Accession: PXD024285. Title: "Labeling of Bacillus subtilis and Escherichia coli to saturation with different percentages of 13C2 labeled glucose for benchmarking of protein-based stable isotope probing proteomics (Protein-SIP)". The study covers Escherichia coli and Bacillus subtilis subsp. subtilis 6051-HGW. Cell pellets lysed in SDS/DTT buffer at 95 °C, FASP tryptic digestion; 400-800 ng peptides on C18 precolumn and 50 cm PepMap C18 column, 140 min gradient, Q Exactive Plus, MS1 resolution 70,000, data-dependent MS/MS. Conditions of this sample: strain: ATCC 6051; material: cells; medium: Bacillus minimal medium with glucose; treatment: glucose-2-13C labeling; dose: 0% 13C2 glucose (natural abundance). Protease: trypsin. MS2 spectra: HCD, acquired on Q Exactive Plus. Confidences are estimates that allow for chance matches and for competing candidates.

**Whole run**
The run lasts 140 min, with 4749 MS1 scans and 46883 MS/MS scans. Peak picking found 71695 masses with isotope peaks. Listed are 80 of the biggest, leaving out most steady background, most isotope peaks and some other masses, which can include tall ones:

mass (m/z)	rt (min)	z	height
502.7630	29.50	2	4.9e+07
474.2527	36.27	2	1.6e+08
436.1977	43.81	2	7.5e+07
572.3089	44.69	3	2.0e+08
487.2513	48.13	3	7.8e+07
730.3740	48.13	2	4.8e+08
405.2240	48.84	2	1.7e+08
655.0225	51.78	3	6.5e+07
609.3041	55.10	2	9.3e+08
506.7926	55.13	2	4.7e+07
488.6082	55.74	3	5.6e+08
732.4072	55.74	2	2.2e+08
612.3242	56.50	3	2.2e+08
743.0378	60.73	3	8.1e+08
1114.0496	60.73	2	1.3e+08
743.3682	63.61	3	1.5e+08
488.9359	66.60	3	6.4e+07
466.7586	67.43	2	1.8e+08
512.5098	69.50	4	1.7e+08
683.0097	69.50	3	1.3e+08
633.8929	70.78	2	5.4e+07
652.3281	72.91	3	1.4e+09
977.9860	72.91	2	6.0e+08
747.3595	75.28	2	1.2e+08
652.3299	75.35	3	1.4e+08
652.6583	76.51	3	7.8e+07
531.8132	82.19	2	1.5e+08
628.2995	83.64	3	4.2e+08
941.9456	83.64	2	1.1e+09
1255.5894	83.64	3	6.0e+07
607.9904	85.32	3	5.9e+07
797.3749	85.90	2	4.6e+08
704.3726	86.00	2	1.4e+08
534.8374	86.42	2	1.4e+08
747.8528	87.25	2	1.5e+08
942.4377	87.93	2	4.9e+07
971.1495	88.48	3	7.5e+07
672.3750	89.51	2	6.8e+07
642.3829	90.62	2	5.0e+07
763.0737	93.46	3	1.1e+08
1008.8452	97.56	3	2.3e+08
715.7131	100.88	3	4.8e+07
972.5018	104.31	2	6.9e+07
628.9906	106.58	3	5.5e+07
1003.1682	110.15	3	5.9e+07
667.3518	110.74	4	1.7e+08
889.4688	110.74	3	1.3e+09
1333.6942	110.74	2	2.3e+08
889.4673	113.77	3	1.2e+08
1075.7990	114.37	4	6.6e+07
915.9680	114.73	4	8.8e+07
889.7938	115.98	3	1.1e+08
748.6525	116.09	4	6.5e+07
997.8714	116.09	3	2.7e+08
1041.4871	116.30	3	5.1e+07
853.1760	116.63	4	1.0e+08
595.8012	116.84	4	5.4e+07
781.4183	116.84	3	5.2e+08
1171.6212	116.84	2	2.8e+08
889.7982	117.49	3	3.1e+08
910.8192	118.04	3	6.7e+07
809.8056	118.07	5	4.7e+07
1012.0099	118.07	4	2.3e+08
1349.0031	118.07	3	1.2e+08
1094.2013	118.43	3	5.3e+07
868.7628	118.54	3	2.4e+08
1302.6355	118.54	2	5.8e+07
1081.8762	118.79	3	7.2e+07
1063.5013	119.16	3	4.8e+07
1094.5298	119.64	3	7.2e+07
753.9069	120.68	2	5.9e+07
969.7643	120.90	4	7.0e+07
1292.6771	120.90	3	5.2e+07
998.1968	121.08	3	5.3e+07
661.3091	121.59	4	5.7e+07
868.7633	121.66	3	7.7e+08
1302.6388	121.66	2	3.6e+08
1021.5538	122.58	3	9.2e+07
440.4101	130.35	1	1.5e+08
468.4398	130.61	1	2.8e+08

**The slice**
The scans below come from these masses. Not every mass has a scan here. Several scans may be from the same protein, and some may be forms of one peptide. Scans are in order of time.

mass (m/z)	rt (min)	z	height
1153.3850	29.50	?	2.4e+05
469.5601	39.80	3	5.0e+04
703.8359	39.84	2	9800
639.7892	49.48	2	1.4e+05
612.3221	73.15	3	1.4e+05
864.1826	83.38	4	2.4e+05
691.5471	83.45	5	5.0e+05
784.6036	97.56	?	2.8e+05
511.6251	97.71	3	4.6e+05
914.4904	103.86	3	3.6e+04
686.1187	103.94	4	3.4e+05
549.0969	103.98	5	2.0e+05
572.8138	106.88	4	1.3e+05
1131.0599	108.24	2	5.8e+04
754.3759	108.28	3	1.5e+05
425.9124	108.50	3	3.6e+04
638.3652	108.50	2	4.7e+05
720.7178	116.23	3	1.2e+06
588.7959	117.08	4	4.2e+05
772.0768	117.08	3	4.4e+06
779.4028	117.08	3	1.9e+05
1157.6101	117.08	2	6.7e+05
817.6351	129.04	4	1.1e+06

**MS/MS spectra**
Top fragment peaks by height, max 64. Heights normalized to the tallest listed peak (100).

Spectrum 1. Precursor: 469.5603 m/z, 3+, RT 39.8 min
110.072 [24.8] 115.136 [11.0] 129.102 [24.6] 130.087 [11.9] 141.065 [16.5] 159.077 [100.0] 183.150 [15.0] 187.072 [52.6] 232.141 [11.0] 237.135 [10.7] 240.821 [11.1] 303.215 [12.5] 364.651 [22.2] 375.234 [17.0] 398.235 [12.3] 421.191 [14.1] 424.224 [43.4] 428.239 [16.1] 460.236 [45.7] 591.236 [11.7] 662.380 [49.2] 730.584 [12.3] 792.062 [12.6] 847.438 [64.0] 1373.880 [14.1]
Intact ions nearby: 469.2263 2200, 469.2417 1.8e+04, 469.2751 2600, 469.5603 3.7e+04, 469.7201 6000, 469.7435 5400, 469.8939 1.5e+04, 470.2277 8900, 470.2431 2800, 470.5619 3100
Possible peptides:
- DAANSTPQFGDRK | 90%
Protein: Delta-aminolevulinic acid dehydratase (hemB, P30950)
Peak identities: 303.215 is y2, 847.438 is y7, 424.224 is y7++, 187.072 is b2, 129.102 is y1-H2O, 130.087 is y1-NH3, 159.077 is a2

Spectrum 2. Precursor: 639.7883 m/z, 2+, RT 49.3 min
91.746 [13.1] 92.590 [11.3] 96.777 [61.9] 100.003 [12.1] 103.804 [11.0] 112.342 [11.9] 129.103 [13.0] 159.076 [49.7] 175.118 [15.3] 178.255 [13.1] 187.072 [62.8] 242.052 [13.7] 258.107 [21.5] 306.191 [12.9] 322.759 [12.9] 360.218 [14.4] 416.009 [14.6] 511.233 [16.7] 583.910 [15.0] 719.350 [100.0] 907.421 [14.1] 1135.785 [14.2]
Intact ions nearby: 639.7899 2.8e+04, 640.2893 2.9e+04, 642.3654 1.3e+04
Compared with scan 1, this peptide measures about 128.10 Da lighter. The peaks in common include that scan's b2. Moved by the same mass: that scan's y2 to 175.118 (y1 here), y7 to 719.350 (y6 here).
Possible peptides:
- DAANSTPQFGDR | 90%
Protein: Delta-aminolevulinic acid dehydratase (hemB, P30950)
Peak identities: 175.118 is y1, 719.350 is y6, 907.421 is y8, 511.233 is y9++, 187.072 is b2, 258.107 is b3, 159.076 is a2

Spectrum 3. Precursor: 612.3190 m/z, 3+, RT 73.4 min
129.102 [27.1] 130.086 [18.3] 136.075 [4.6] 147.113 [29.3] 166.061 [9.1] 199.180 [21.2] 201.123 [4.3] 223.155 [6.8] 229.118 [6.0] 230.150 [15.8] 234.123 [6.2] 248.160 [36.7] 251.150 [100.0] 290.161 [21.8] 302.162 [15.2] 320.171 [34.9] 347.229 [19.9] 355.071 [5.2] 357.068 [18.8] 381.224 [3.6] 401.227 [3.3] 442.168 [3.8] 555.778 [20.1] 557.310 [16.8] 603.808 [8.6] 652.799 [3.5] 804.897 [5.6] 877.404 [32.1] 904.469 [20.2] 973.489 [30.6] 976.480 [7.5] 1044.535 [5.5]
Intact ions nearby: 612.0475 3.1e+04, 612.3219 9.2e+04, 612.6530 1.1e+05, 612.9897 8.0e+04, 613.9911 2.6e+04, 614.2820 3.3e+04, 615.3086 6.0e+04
Possible peptides: unknown

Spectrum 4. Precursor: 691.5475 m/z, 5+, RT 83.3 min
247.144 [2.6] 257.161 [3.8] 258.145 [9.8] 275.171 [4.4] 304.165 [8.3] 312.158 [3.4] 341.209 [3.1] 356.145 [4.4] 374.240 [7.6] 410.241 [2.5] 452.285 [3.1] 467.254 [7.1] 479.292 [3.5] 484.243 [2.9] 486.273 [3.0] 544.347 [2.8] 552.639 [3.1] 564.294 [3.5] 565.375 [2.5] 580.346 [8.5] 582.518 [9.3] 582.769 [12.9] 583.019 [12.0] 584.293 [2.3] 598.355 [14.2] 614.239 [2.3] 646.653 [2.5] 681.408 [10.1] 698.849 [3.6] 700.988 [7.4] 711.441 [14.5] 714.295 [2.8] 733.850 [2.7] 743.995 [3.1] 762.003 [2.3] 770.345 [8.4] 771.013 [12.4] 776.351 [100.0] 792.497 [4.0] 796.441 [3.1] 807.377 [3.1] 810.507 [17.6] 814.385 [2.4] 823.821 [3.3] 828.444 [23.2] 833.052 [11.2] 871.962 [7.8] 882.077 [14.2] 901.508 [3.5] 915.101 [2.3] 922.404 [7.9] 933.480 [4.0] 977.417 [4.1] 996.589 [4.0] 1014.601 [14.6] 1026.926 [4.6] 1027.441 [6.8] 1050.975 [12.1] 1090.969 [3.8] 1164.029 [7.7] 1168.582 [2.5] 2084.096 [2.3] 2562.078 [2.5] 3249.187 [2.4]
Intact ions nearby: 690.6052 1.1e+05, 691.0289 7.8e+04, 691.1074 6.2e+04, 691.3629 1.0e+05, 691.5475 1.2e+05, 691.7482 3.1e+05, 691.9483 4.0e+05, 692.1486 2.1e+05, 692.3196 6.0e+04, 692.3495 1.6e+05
Possible peptides:
- LGIQSVIVFGIPEEKDDC(+57.02)GTQAYHDHGIVQK | 99%
Protein: Delta-aminolevulinic acid dehydratase (hemB, P30950)
Peak identities: 275.171 is y2, 374.240 is y3, 544.347 is y5, 681.408 is y6, 341.209 is y6++, 796.441 is y7, 933.480 is y8, 467.254 is y8++, 584.293 is y10++, 698.849 is y12++, 807.377 is y14++, 922.404 is y16++, 1050.975 is y18++, 700.988 is y18+++, 743.995 is y19+++, 1164.029 is y20++, 776.351 is y20+++, 833.052 is y22+++, 882.077 is y23+++, 915.101 is y24+++, 598.355 is b6, 711.441 is b7, 810.507 is b8, 1014.601 is b10, 257.161 is y2-H2O, 258.145 is y2-NH3, 580.346 is b6-H2O, 792.497 is b8-H2O, 996.589 is b10-H2O, 247.144 is int VF, 304.165 is int VFG, 356.145 is int PEE, 484.243 is int PEEK, 714.295 is int PEEKDD

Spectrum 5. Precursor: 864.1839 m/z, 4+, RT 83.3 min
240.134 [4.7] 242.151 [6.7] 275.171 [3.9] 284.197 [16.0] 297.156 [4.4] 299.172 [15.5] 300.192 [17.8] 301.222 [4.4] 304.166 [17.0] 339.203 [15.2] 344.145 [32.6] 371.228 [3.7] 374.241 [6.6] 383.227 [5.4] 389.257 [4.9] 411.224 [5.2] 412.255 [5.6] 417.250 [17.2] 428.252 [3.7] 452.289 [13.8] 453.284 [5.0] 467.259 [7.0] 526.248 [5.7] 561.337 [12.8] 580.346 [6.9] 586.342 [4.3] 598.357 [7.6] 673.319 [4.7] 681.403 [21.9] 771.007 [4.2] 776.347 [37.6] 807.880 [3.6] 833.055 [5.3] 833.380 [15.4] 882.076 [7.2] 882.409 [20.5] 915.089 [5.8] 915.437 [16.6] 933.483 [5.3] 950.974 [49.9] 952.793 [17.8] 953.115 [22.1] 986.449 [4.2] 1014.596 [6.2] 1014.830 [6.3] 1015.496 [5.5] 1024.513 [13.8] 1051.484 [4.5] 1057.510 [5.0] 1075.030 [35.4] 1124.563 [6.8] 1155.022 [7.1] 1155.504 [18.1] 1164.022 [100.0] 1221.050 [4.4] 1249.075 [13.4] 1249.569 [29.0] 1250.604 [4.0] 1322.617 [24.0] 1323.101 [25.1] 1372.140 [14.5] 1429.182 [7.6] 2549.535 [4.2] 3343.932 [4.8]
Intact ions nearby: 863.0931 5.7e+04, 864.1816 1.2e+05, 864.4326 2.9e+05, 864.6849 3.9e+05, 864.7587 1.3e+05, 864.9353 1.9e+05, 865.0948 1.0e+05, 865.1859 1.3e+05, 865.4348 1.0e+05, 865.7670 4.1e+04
The same neutral mass as scan 4, in a different charge state and at about the same time. Recurring here: scan 4's y3, y6, y8, y20++, y20+++, y22+++, y23+++ and y24+++.
Possible peptides:
- LGIQSVIVFGIPEEKDDC(+57.02)GTQAYHDHGIVQK | 90%
Protein: Delta-aminolevulinic acid dehydratase (hemB, P30950)
Peak identities: 275.171 is y2, 374.241 is y3, 681.403 is y6, 933.483 is y8, 986.449 is y17++, 1164.022 is y20++, 776.347 is y20+++, 1249.075 is y22++, 833.055 is y22+++, 1322.617 is y23++, 882.076 is y23+++, 1372.140 is y24++, 915.089 is y24+++, 952.793 is y25+++, 1014.830 is y27+++, 1057.510 is y28+++, 284.197 is b3, 412.255 is b4, 598.357 is b6, 1014.596 is b10, 1155.022 is y20-H2O++, 1155.504 is y20-NH3++, 580.346 is b6-H2O, 242.151 is int IQ, 299.172 is int GIQ, 300.192 is int SVI, 304.166 is int VFG, 417.250 is int IVFG, 428.252 is int IQSV, 882.409 is y23+++ M+1, 1249.569 is y22++ M+1

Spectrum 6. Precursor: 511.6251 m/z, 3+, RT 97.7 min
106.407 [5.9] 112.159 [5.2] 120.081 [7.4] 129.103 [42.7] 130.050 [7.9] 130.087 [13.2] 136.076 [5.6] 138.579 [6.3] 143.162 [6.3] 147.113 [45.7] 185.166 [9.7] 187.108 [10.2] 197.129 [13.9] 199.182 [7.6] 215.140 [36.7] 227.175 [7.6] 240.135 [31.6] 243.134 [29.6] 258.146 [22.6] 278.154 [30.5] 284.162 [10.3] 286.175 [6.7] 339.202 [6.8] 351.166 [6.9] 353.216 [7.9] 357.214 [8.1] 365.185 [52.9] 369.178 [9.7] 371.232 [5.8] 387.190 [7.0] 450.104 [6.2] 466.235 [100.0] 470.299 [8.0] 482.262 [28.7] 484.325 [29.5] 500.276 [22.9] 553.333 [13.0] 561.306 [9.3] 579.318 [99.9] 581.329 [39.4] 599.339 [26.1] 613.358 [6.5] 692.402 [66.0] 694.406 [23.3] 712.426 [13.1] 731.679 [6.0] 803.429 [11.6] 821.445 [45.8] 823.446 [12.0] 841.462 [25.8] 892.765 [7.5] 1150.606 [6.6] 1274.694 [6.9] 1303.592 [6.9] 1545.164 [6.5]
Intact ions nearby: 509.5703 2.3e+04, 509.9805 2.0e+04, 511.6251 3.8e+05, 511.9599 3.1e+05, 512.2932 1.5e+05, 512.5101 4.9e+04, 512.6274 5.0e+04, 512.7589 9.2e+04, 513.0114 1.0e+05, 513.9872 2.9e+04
Possible peptides:
- EKEIVLEILTSMK | 99%
Protein: Delta-aminolevulinic acid dehydratase (hemB, P30950)
Peak identities: 147.113 is y1, 278.154 is y2, 365.185 is y3, 466.235 is y4, 579.318 is y5, 692.402 is y6, 821.445 is y7, 258.146 is b2, 387.190 is b3, 500.276 is b4, 599.339 is b5, 712.426 is b6, 841.462 is b7, 129.103 is y1-H2O, 130.087 is y1-NH3, 561.306 is y5-H2O, 803.429 is y7-H2O, 240.135 is b2-H2O, 369.178 is b3-H2O, 482.262 is b4-H2O, 581.329 is b5-H2O, 197.129 is int LT-H2O, 199.182 is int IL-CO, 215.140 is int LT, 227.175 is int IL, 243.134 is int EI, 353.216 is int KEI-H2O, 371.232 is int KEI, 470.299 is int KEIV

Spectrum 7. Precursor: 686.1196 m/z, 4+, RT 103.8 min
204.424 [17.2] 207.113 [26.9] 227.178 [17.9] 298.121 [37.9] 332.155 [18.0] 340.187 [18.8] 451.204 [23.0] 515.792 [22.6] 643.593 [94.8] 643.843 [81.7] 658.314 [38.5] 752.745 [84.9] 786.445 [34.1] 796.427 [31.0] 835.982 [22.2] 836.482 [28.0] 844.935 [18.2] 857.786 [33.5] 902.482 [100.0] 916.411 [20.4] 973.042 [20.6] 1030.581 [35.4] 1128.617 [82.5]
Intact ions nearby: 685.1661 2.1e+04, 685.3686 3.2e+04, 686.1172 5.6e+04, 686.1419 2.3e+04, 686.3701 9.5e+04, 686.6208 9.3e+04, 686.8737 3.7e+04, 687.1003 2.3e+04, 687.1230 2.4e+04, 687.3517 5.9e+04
Possible peptides:
- AVPSMPDVHHVSLDLLKDEVAELVK | 90%
Protein: Delta-aminolevulinic acid dehydratase (hemB, P30950)
Peak identities: 902.482 is y8, 1030.581 is y9, 515.792 is y9++, 786.445 is y14++, 835.982 is y15++, 973.042 is y17++, 1128.617 is y20++, 752.745 is y20+++, 796.427 is y21+++, 857.786 is y23+++, 643.593 is y23++++, 227.178 is int LL, 643.843 is y23++++ M+1, 836.482 is y15++ M+1

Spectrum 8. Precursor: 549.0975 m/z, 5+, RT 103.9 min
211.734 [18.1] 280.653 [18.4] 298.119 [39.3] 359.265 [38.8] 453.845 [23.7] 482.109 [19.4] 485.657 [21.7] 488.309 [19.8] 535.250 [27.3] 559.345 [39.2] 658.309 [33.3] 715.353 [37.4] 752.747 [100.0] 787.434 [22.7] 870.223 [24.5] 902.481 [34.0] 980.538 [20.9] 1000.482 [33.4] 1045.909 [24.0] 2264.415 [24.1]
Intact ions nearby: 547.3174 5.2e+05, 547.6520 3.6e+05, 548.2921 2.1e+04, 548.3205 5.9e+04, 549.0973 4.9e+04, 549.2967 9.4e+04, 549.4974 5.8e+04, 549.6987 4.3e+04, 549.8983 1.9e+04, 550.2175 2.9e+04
Possible peptides:
- AVPSMPDVHHVSLDLLKDEVAELVK | 60%
- other | 40%
Protein: Delta-aminolevulinic acid dehydratase (hemB, P30950), if the peptide is right
Peak identities: 359.265 is y3, 488.309 is y4, 559.345 is y5, 902.481 is y8, 752.747 is y20+++

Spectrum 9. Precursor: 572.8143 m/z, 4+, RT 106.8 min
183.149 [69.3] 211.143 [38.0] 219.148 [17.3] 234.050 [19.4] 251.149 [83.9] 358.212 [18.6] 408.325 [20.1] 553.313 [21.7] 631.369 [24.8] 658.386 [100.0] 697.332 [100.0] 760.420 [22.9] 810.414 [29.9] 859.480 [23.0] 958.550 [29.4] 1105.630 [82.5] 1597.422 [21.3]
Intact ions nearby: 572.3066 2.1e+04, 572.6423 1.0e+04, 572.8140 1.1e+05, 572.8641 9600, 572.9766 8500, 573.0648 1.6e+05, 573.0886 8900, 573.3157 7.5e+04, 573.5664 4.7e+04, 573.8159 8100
Possible peptides:
- LHPSDFIYPIFVVEGLEGKK | 90%
Protein: Delta-aminolevulinic acid dehydratase (hemB, P30950)
Peak identities: 631.369 is y6, 760.420 is y7, 859.480 is y8, 958.550 is y9, 1105.630 is y10, 553.313 is y10++, 658.386 is y12++, 251.149 is b2, 697.332 is b6, 810.414 is b7, 183.149 is int PI-CO, 211.143 is int PI, 358.212 is int PIF

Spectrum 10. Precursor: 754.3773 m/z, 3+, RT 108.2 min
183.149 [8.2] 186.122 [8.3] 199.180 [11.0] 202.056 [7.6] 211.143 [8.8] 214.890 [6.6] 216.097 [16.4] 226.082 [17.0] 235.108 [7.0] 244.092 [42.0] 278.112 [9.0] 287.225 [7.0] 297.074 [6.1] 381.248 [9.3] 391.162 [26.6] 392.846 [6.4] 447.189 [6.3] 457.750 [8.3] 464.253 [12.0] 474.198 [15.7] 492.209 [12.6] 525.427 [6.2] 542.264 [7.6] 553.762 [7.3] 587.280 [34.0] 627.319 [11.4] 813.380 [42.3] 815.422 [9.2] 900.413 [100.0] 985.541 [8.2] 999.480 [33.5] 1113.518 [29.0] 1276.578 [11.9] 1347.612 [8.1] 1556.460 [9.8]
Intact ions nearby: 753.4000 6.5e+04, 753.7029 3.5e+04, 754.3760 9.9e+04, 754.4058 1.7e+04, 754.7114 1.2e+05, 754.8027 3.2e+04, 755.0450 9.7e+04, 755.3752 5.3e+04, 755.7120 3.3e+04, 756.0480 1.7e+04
Possible peptides:
- NEFTLPLVAYNVSGEYSMVK | 99%
Protein: Delta-aminolevulinic acid dehydratase (hemB, P30950)
Peak identities: 464.253 is y4, 627.319 is y5, 813.380 is y7, 900.413 is y8, 999.480 is y9, 1113.518 is y10, 1276.578 is y11, 1347.612 is y12, 244.092 is b2, 391.162 is b3, 492.209 is b4, 815.422 is b7, 985.541 is b9, 226.082 is b2-H2O, 474.198 is b4-H2O, 587.280 is b5-H2O, 216.097 is a2, 183.149 is int LP-CO, 211.143 is int LP, 235.108 is int AY, 278.112 is int YN, 381.248 is int PLVA

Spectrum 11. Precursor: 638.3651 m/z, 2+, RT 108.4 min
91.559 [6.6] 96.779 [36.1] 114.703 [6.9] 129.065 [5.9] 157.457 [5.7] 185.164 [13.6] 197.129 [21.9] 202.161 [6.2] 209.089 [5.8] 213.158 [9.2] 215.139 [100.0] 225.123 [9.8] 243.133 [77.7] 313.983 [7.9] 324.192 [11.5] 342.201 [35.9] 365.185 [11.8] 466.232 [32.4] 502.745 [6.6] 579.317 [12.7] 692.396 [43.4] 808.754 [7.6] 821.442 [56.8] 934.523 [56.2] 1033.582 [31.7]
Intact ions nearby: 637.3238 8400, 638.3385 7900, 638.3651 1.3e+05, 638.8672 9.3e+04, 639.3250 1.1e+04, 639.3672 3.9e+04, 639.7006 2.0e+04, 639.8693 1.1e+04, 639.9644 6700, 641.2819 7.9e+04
Relative to scan 6, the neutral mass is about 257.14 Da lighter. Shared peaks include that scan's y3, y4, y5, y6 and y7. Shifted by that mass: scan 6's b4 to 243.133 (b2 here), b5 to 342.201 (b3 here).
Possible peptides:
- EIVLEILTSMK | 99%
Protein: Delta-aminolevulinic acid dehydratase (hemB, P30950)
Peak identities: 365.185 is y3, 466.232 is y4, 579.317 is y5, 692.396 is y6, 821.442 is y7, 934.523 is y8, 1033.582 is y9, 243.133 is b2, 342.201 is b3, 225.123 is b2-H2O, 324.192 is b3-H2O, 215.139 is a2, 185.164 is int IV-CO, 213.158 is int IV

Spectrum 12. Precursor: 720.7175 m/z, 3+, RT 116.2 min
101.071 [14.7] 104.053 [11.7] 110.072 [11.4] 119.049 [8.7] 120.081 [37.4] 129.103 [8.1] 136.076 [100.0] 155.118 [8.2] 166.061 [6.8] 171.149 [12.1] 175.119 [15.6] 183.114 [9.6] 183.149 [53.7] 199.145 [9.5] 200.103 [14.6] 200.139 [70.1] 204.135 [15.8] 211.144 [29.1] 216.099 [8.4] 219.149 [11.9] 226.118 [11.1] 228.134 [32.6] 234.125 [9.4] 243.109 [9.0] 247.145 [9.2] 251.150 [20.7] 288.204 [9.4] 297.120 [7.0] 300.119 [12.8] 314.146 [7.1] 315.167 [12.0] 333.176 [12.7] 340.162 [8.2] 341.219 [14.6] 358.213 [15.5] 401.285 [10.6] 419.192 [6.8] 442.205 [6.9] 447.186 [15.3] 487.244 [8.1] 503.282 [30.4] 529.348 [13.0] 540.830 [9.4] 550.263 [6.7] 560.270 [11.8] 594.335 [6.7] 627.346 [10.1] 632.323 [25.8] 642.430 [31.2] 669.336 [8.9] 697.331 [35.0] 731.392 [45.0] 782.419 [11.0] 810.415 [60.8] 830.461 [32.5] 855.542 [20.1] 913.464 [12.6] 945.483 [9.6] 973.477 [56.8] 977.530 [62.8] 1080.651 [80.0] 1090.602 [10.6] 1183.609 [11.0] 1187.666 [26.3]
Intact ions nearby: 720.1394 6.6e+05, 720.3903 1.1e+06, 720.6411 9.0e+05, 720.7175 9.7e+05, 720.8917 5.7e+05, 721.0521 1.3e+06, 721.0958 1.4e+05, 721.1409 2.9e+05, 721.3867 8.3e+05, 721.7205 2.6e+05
Against scan 9, the neutral mass is about 128.10 Da lighter. Shared peaks include scan 9's b2, b6 and b7. Shifted by that mass: that scan's y6 to 503.282 (y5 here), y7 to 632.323 (y6 here), y8 to 731.392 (y7 here), y9 to 830.461 (y8 here), y10 to 977.530 (y9 here).
Possible peptides:
- LHPSDFIYPIFVVEGLEGK | 99%
Protein: Delta-aminolevulinic acid dehydratase (hemB, P30950)
Peak identities: 204.135 is y2, 333.176 is y3, 503.282 is y5, 632.323 is y6, 731.392 is y7, 830.461 is y8, 977.530 is y9, 1187.666 is y11, 594.335 is y11++, 251.150 is b2, 550.263 is b5, 697.331 is b6, 810.415 is b7, 973.477 is b8, 487.244 is b8++, 1183.609 is b10, 129.103 is y1-H2O, 315.167 is y3-H2O, 340.162 is b6-H2O++, 669.336 is a6, 782.419 is a7, 945.483 is a8, 171.149 is int VV-CO, 183.149 is int PI-CO, 199.145 is int VV, 211.144 is int PI, 219.149 is int FV-CO, 247.145 is int FV, 300.119 is int PSD, 358.213 is int PIF, 447.186 is int PSDF, 560.270 is int PSDFI, 110.072 is H immonium, 120.081 is F immonium, 136.076 is Y immonium

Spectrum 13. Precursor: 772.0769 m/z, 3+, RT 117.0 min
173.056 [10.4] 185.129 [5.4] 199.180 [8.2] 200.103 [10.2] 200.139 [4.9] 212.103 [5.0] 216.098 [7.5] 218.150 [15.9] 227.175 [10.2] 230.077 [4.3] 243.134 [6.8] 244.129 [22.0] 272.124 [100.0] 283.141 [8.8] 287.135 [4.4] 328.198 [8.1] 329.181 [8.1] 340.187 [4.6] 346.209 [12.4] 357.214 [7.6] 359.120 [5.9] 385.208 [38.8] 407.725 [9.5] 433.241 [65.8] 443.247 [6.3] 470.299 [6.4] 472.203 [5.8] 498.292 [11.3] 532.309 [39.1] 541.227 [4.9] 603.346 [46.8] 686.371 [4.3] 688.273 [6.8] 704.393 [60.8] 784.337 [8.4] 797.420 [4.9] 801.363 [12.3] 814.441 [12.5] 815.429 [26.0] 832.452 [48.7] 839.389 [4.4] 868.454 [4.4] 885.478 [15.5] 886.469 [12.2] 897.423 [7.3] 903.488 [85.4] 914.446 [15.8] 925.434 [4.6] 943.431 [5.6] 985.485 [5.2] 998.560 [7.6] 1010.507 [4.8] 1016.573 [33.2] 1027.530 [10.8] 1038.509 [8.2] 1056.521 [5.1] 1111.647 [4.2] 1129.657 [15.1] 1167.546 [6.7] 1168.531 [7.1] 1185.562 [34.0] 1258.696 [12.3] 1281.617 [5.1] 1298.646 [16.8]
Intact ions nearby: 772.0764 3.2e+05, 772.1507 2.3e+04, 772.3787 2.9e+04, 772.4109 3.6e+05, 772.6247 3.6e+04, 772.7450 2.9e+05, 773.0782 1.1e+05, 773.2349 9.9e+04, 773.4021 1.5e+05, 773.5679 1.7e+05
Possible peptides:
- DGVILNDESLELLAQTAVSQAK | 99%
Protein: Delta-aminolevulinic acid dehydratase (hemB, P30950)
Peak identities: 218.150 is y2, 346.209 is y3, 433.241 is y4, 532.309 is y5, 603.346 is y6, 704.393 is y7, 832.452 is y8, 903.488 is y9, 1016.573 is y10, 1129.657 is y11, 1258.696 is y12, 173.056 is b2, 272.124 is b3, 385.208 is b4, 498.292 is b5, 943.431 is b9, 1056.521 is b10, 1185.562 is b11, 1298.646 is b12, 200.139 is y2-H2O, 328.198 is y3-H2O, 329.181 is y3-NH3, 814.441 is y8-H2O, 815.429 is y8-NH3, 407.725 is y8-H2O++, 885.478 is y9-H2O, 886.469 is y9-NH3, 443.247 is y9-H2O++, 998.560 is y10-H2O, 1111.647 is y11-H2O, 925.434 is b9-H2O, 1038.509 is b10-H2O, 1167.546 is b11-H2O, 1168.531 is b11-NH3, 1281.617 is b12-NH3, 244.129 is a3, 357.214 is a4, 470.299 is a5, 185.129 is int LA, 199.180 is int IL-CO, 200.103 is int AQ, 216.098 is int SQ, 227.175 is int IL, 230.077 is int ND, 243.134 is int LE, 287.135 is int SQA, 359.120 is int NDE, 472.203 is int LNDE

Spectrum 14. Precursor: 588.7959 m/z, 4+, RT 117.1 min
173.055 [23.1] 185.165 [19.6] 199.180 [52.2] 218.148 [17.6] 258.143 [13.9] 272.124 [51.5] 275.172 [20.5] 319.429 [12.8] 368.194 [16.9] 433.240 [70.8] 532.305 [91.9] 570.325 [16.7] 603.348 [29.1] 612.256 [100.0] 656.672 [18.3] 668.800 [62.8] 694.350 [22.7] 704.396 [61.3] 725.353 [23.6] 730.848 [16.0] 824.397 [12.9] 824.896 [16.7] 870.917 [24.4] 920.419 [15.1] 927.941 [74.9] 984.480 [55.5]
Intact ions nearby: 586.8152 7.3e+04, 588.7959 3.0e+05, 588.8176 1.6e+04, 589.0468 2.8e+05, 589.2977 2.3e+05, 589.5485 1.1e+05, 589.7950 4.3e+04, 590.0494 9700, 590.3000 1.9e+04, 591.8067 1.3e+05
Possible peptides:
- DGVILNDESLELLAQTAVSQAK + a calcium ion in place of two protons (+37.947 Da) (site open) | 40%
- other | 60%
Protein: Delta-aminolevulinic acid dehydratase (hemB, P30950), if the peptide is right
Peak identities: 218.148 is y2, 433.240 is y4, 532.305 is y5, 603.348 is y6, 704.396 is y7, 870.917 is y16++, 927.941 is y17++, 984.480 is y18++, 173.055 is b2, 272.124 is b3, 258.143 is y5-NH3++

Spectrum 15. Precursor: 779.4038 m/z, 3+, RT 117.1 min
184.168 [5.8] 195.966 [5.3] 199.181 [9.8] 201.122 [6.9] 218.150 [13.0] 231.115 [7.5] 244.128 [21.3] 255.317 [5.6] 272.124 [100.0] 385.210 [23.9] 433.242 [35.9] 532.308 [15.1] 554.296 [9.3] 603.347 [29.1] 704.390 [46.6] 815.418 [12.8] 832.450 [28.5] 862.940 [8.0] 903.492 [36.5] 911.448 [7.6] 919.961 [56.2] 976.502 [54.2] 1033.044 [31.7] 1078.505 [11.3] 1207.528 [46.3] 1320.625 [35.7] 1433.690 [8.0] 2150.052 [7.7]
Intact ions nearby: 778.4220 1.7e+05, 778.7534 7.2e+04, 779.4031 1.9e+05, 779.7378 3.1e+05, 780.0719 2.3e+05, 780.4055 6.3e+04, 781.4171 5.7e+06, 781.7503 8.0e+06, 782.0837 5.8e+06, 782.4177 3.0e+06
Against scan 13, the neutral mass is about 21.98 Da heavier. Recurring here: that scan's b4, y2, y4, y5, y6, y7, y8 and y9. Moved by the same mass: scan 13's b10 to 1078.505, b11 to 1207.528, b12 to 1320.625.
Possible peptides:
- DGVILNDESLELLAQTAVSQAK with a sodium ion in place of a proton (+21.982 Da) (unlocalised) | 90%
Protein: Delta-aminolevulinic acid dehydratase (hemB, P30950)
Peak identities: 218.150 is y2, 433.242 is y4, 532.308 is y5, 603.347 is y6, 704.390 is y7, 832.450 is y8, 903.492 is y9, 862.940 is y16++, 919.961 is y17++, 976.502 is y18++, 1033.044 is y19++, 272.124 is b3, 385.210 is b4, 1078.505 is b10, 1207.528 is b11, 1320.625 is b12, 201.122 is y2-NH3, 815.418 is y8-NH3, 911.448 is y17-NH3++, 244.128 is a3

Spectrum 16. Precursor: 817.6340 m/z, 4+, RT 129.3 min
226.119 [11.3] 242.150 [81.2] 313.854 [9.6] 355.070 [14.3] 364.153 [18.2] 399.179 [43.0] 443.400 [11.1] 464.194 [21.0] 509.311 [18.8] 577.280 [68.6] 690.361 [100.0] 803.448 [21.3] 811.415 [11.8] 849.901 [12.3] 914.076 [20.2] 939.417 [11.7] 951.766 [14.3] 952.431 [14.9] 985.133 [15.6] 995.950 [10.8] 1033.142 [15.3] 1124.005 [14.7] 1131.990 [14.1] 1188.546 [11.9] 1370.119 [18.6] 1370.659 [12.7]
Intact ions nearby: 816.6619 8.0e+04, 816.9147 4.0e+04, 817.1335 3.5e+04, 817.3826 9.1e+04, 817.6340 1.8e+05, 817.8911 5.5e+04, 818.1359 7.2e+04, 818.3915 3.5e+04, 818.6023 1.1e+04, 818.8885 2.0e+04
Possible peptides: unknown

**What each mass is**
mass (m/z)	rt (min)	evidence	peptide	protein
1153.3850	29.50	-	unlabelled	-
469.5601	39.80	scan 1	DAANSTPQFGDRK	hemB
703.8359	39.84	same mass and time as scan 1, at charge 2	DAANSTPQFGDRK	hemB
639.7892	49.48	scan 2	DAANSTPQFGDR	hemB
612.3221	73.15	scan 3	unlabelled	-
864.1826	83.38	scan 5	LGIQSVIVFGIPEEKDDC(+57.02)GTQAYHDHGIVQK	hemB
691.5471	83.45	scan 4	LGIQSVIVFGIPEEKDDC(+57.02)GTQAYHDHGIVQK	hemB
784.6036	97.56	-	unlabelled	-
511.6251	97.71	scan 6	EKEIVLEILTSMK	hemB
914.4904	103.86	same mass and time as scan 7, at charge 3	AVPSMPDVHHVSLDLLKDEVAELVK	hemB
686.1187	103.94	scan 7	AVPSMPDVHHVSLDLLKDEVAELVK	hemB
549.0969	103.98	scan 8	AVPSMPDVHHVSLDLLKDEVAELVK (uncertain)	hemB, if the peptide is right
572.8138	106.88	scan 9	LHPSDFIYPIFVVEGLEGKK	hemB
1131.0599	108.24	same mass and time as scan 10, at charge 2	NEFTLPLVAYNVSGEYSMVK	hemB
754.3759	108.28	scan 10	NEFTLPLVAYNVSGEYSMVK	hemB
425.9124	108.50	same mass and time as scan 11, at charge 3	EIVLEILTSMK	hemB
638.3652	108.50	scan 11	EIVLEILTSMK	hemB
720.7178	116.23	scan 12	LHPSDFIYPIFVVEGLEGK	hemB
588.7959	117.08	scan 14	DGVILNDESLELLAQTAVSQAK, carrying a calcium ion in place of two protons (+37.947 Da) at an undetermined site (only a guess)	hemB, if the peptide is right
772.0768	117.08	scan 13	DGVILNDESLELLAQTAVSQAK	hemB
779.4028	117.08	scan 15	DGVILNDESLELLAQTAVSQAK with a sodium ion in place of a proton (+21.982 Da); the site is not settled	hemB
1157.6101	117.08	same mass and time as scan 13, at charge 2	DGVILNDESLELLAQTAVSQAK	hemB
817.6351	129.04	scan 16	unlabelled	-

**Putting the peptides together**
- Scans 1, 2, 4, 5, 6, 7, 9, 10, 11, 12, 13 and 15: 10 peptides of Delta-aminolevulinic acid dehydratase (hemB, P30950). These scans cover residues 26-101, 135-156, 206-218, 262-281 and 291-303 of its 324 residues. Scans 8 and 14 may belong here too.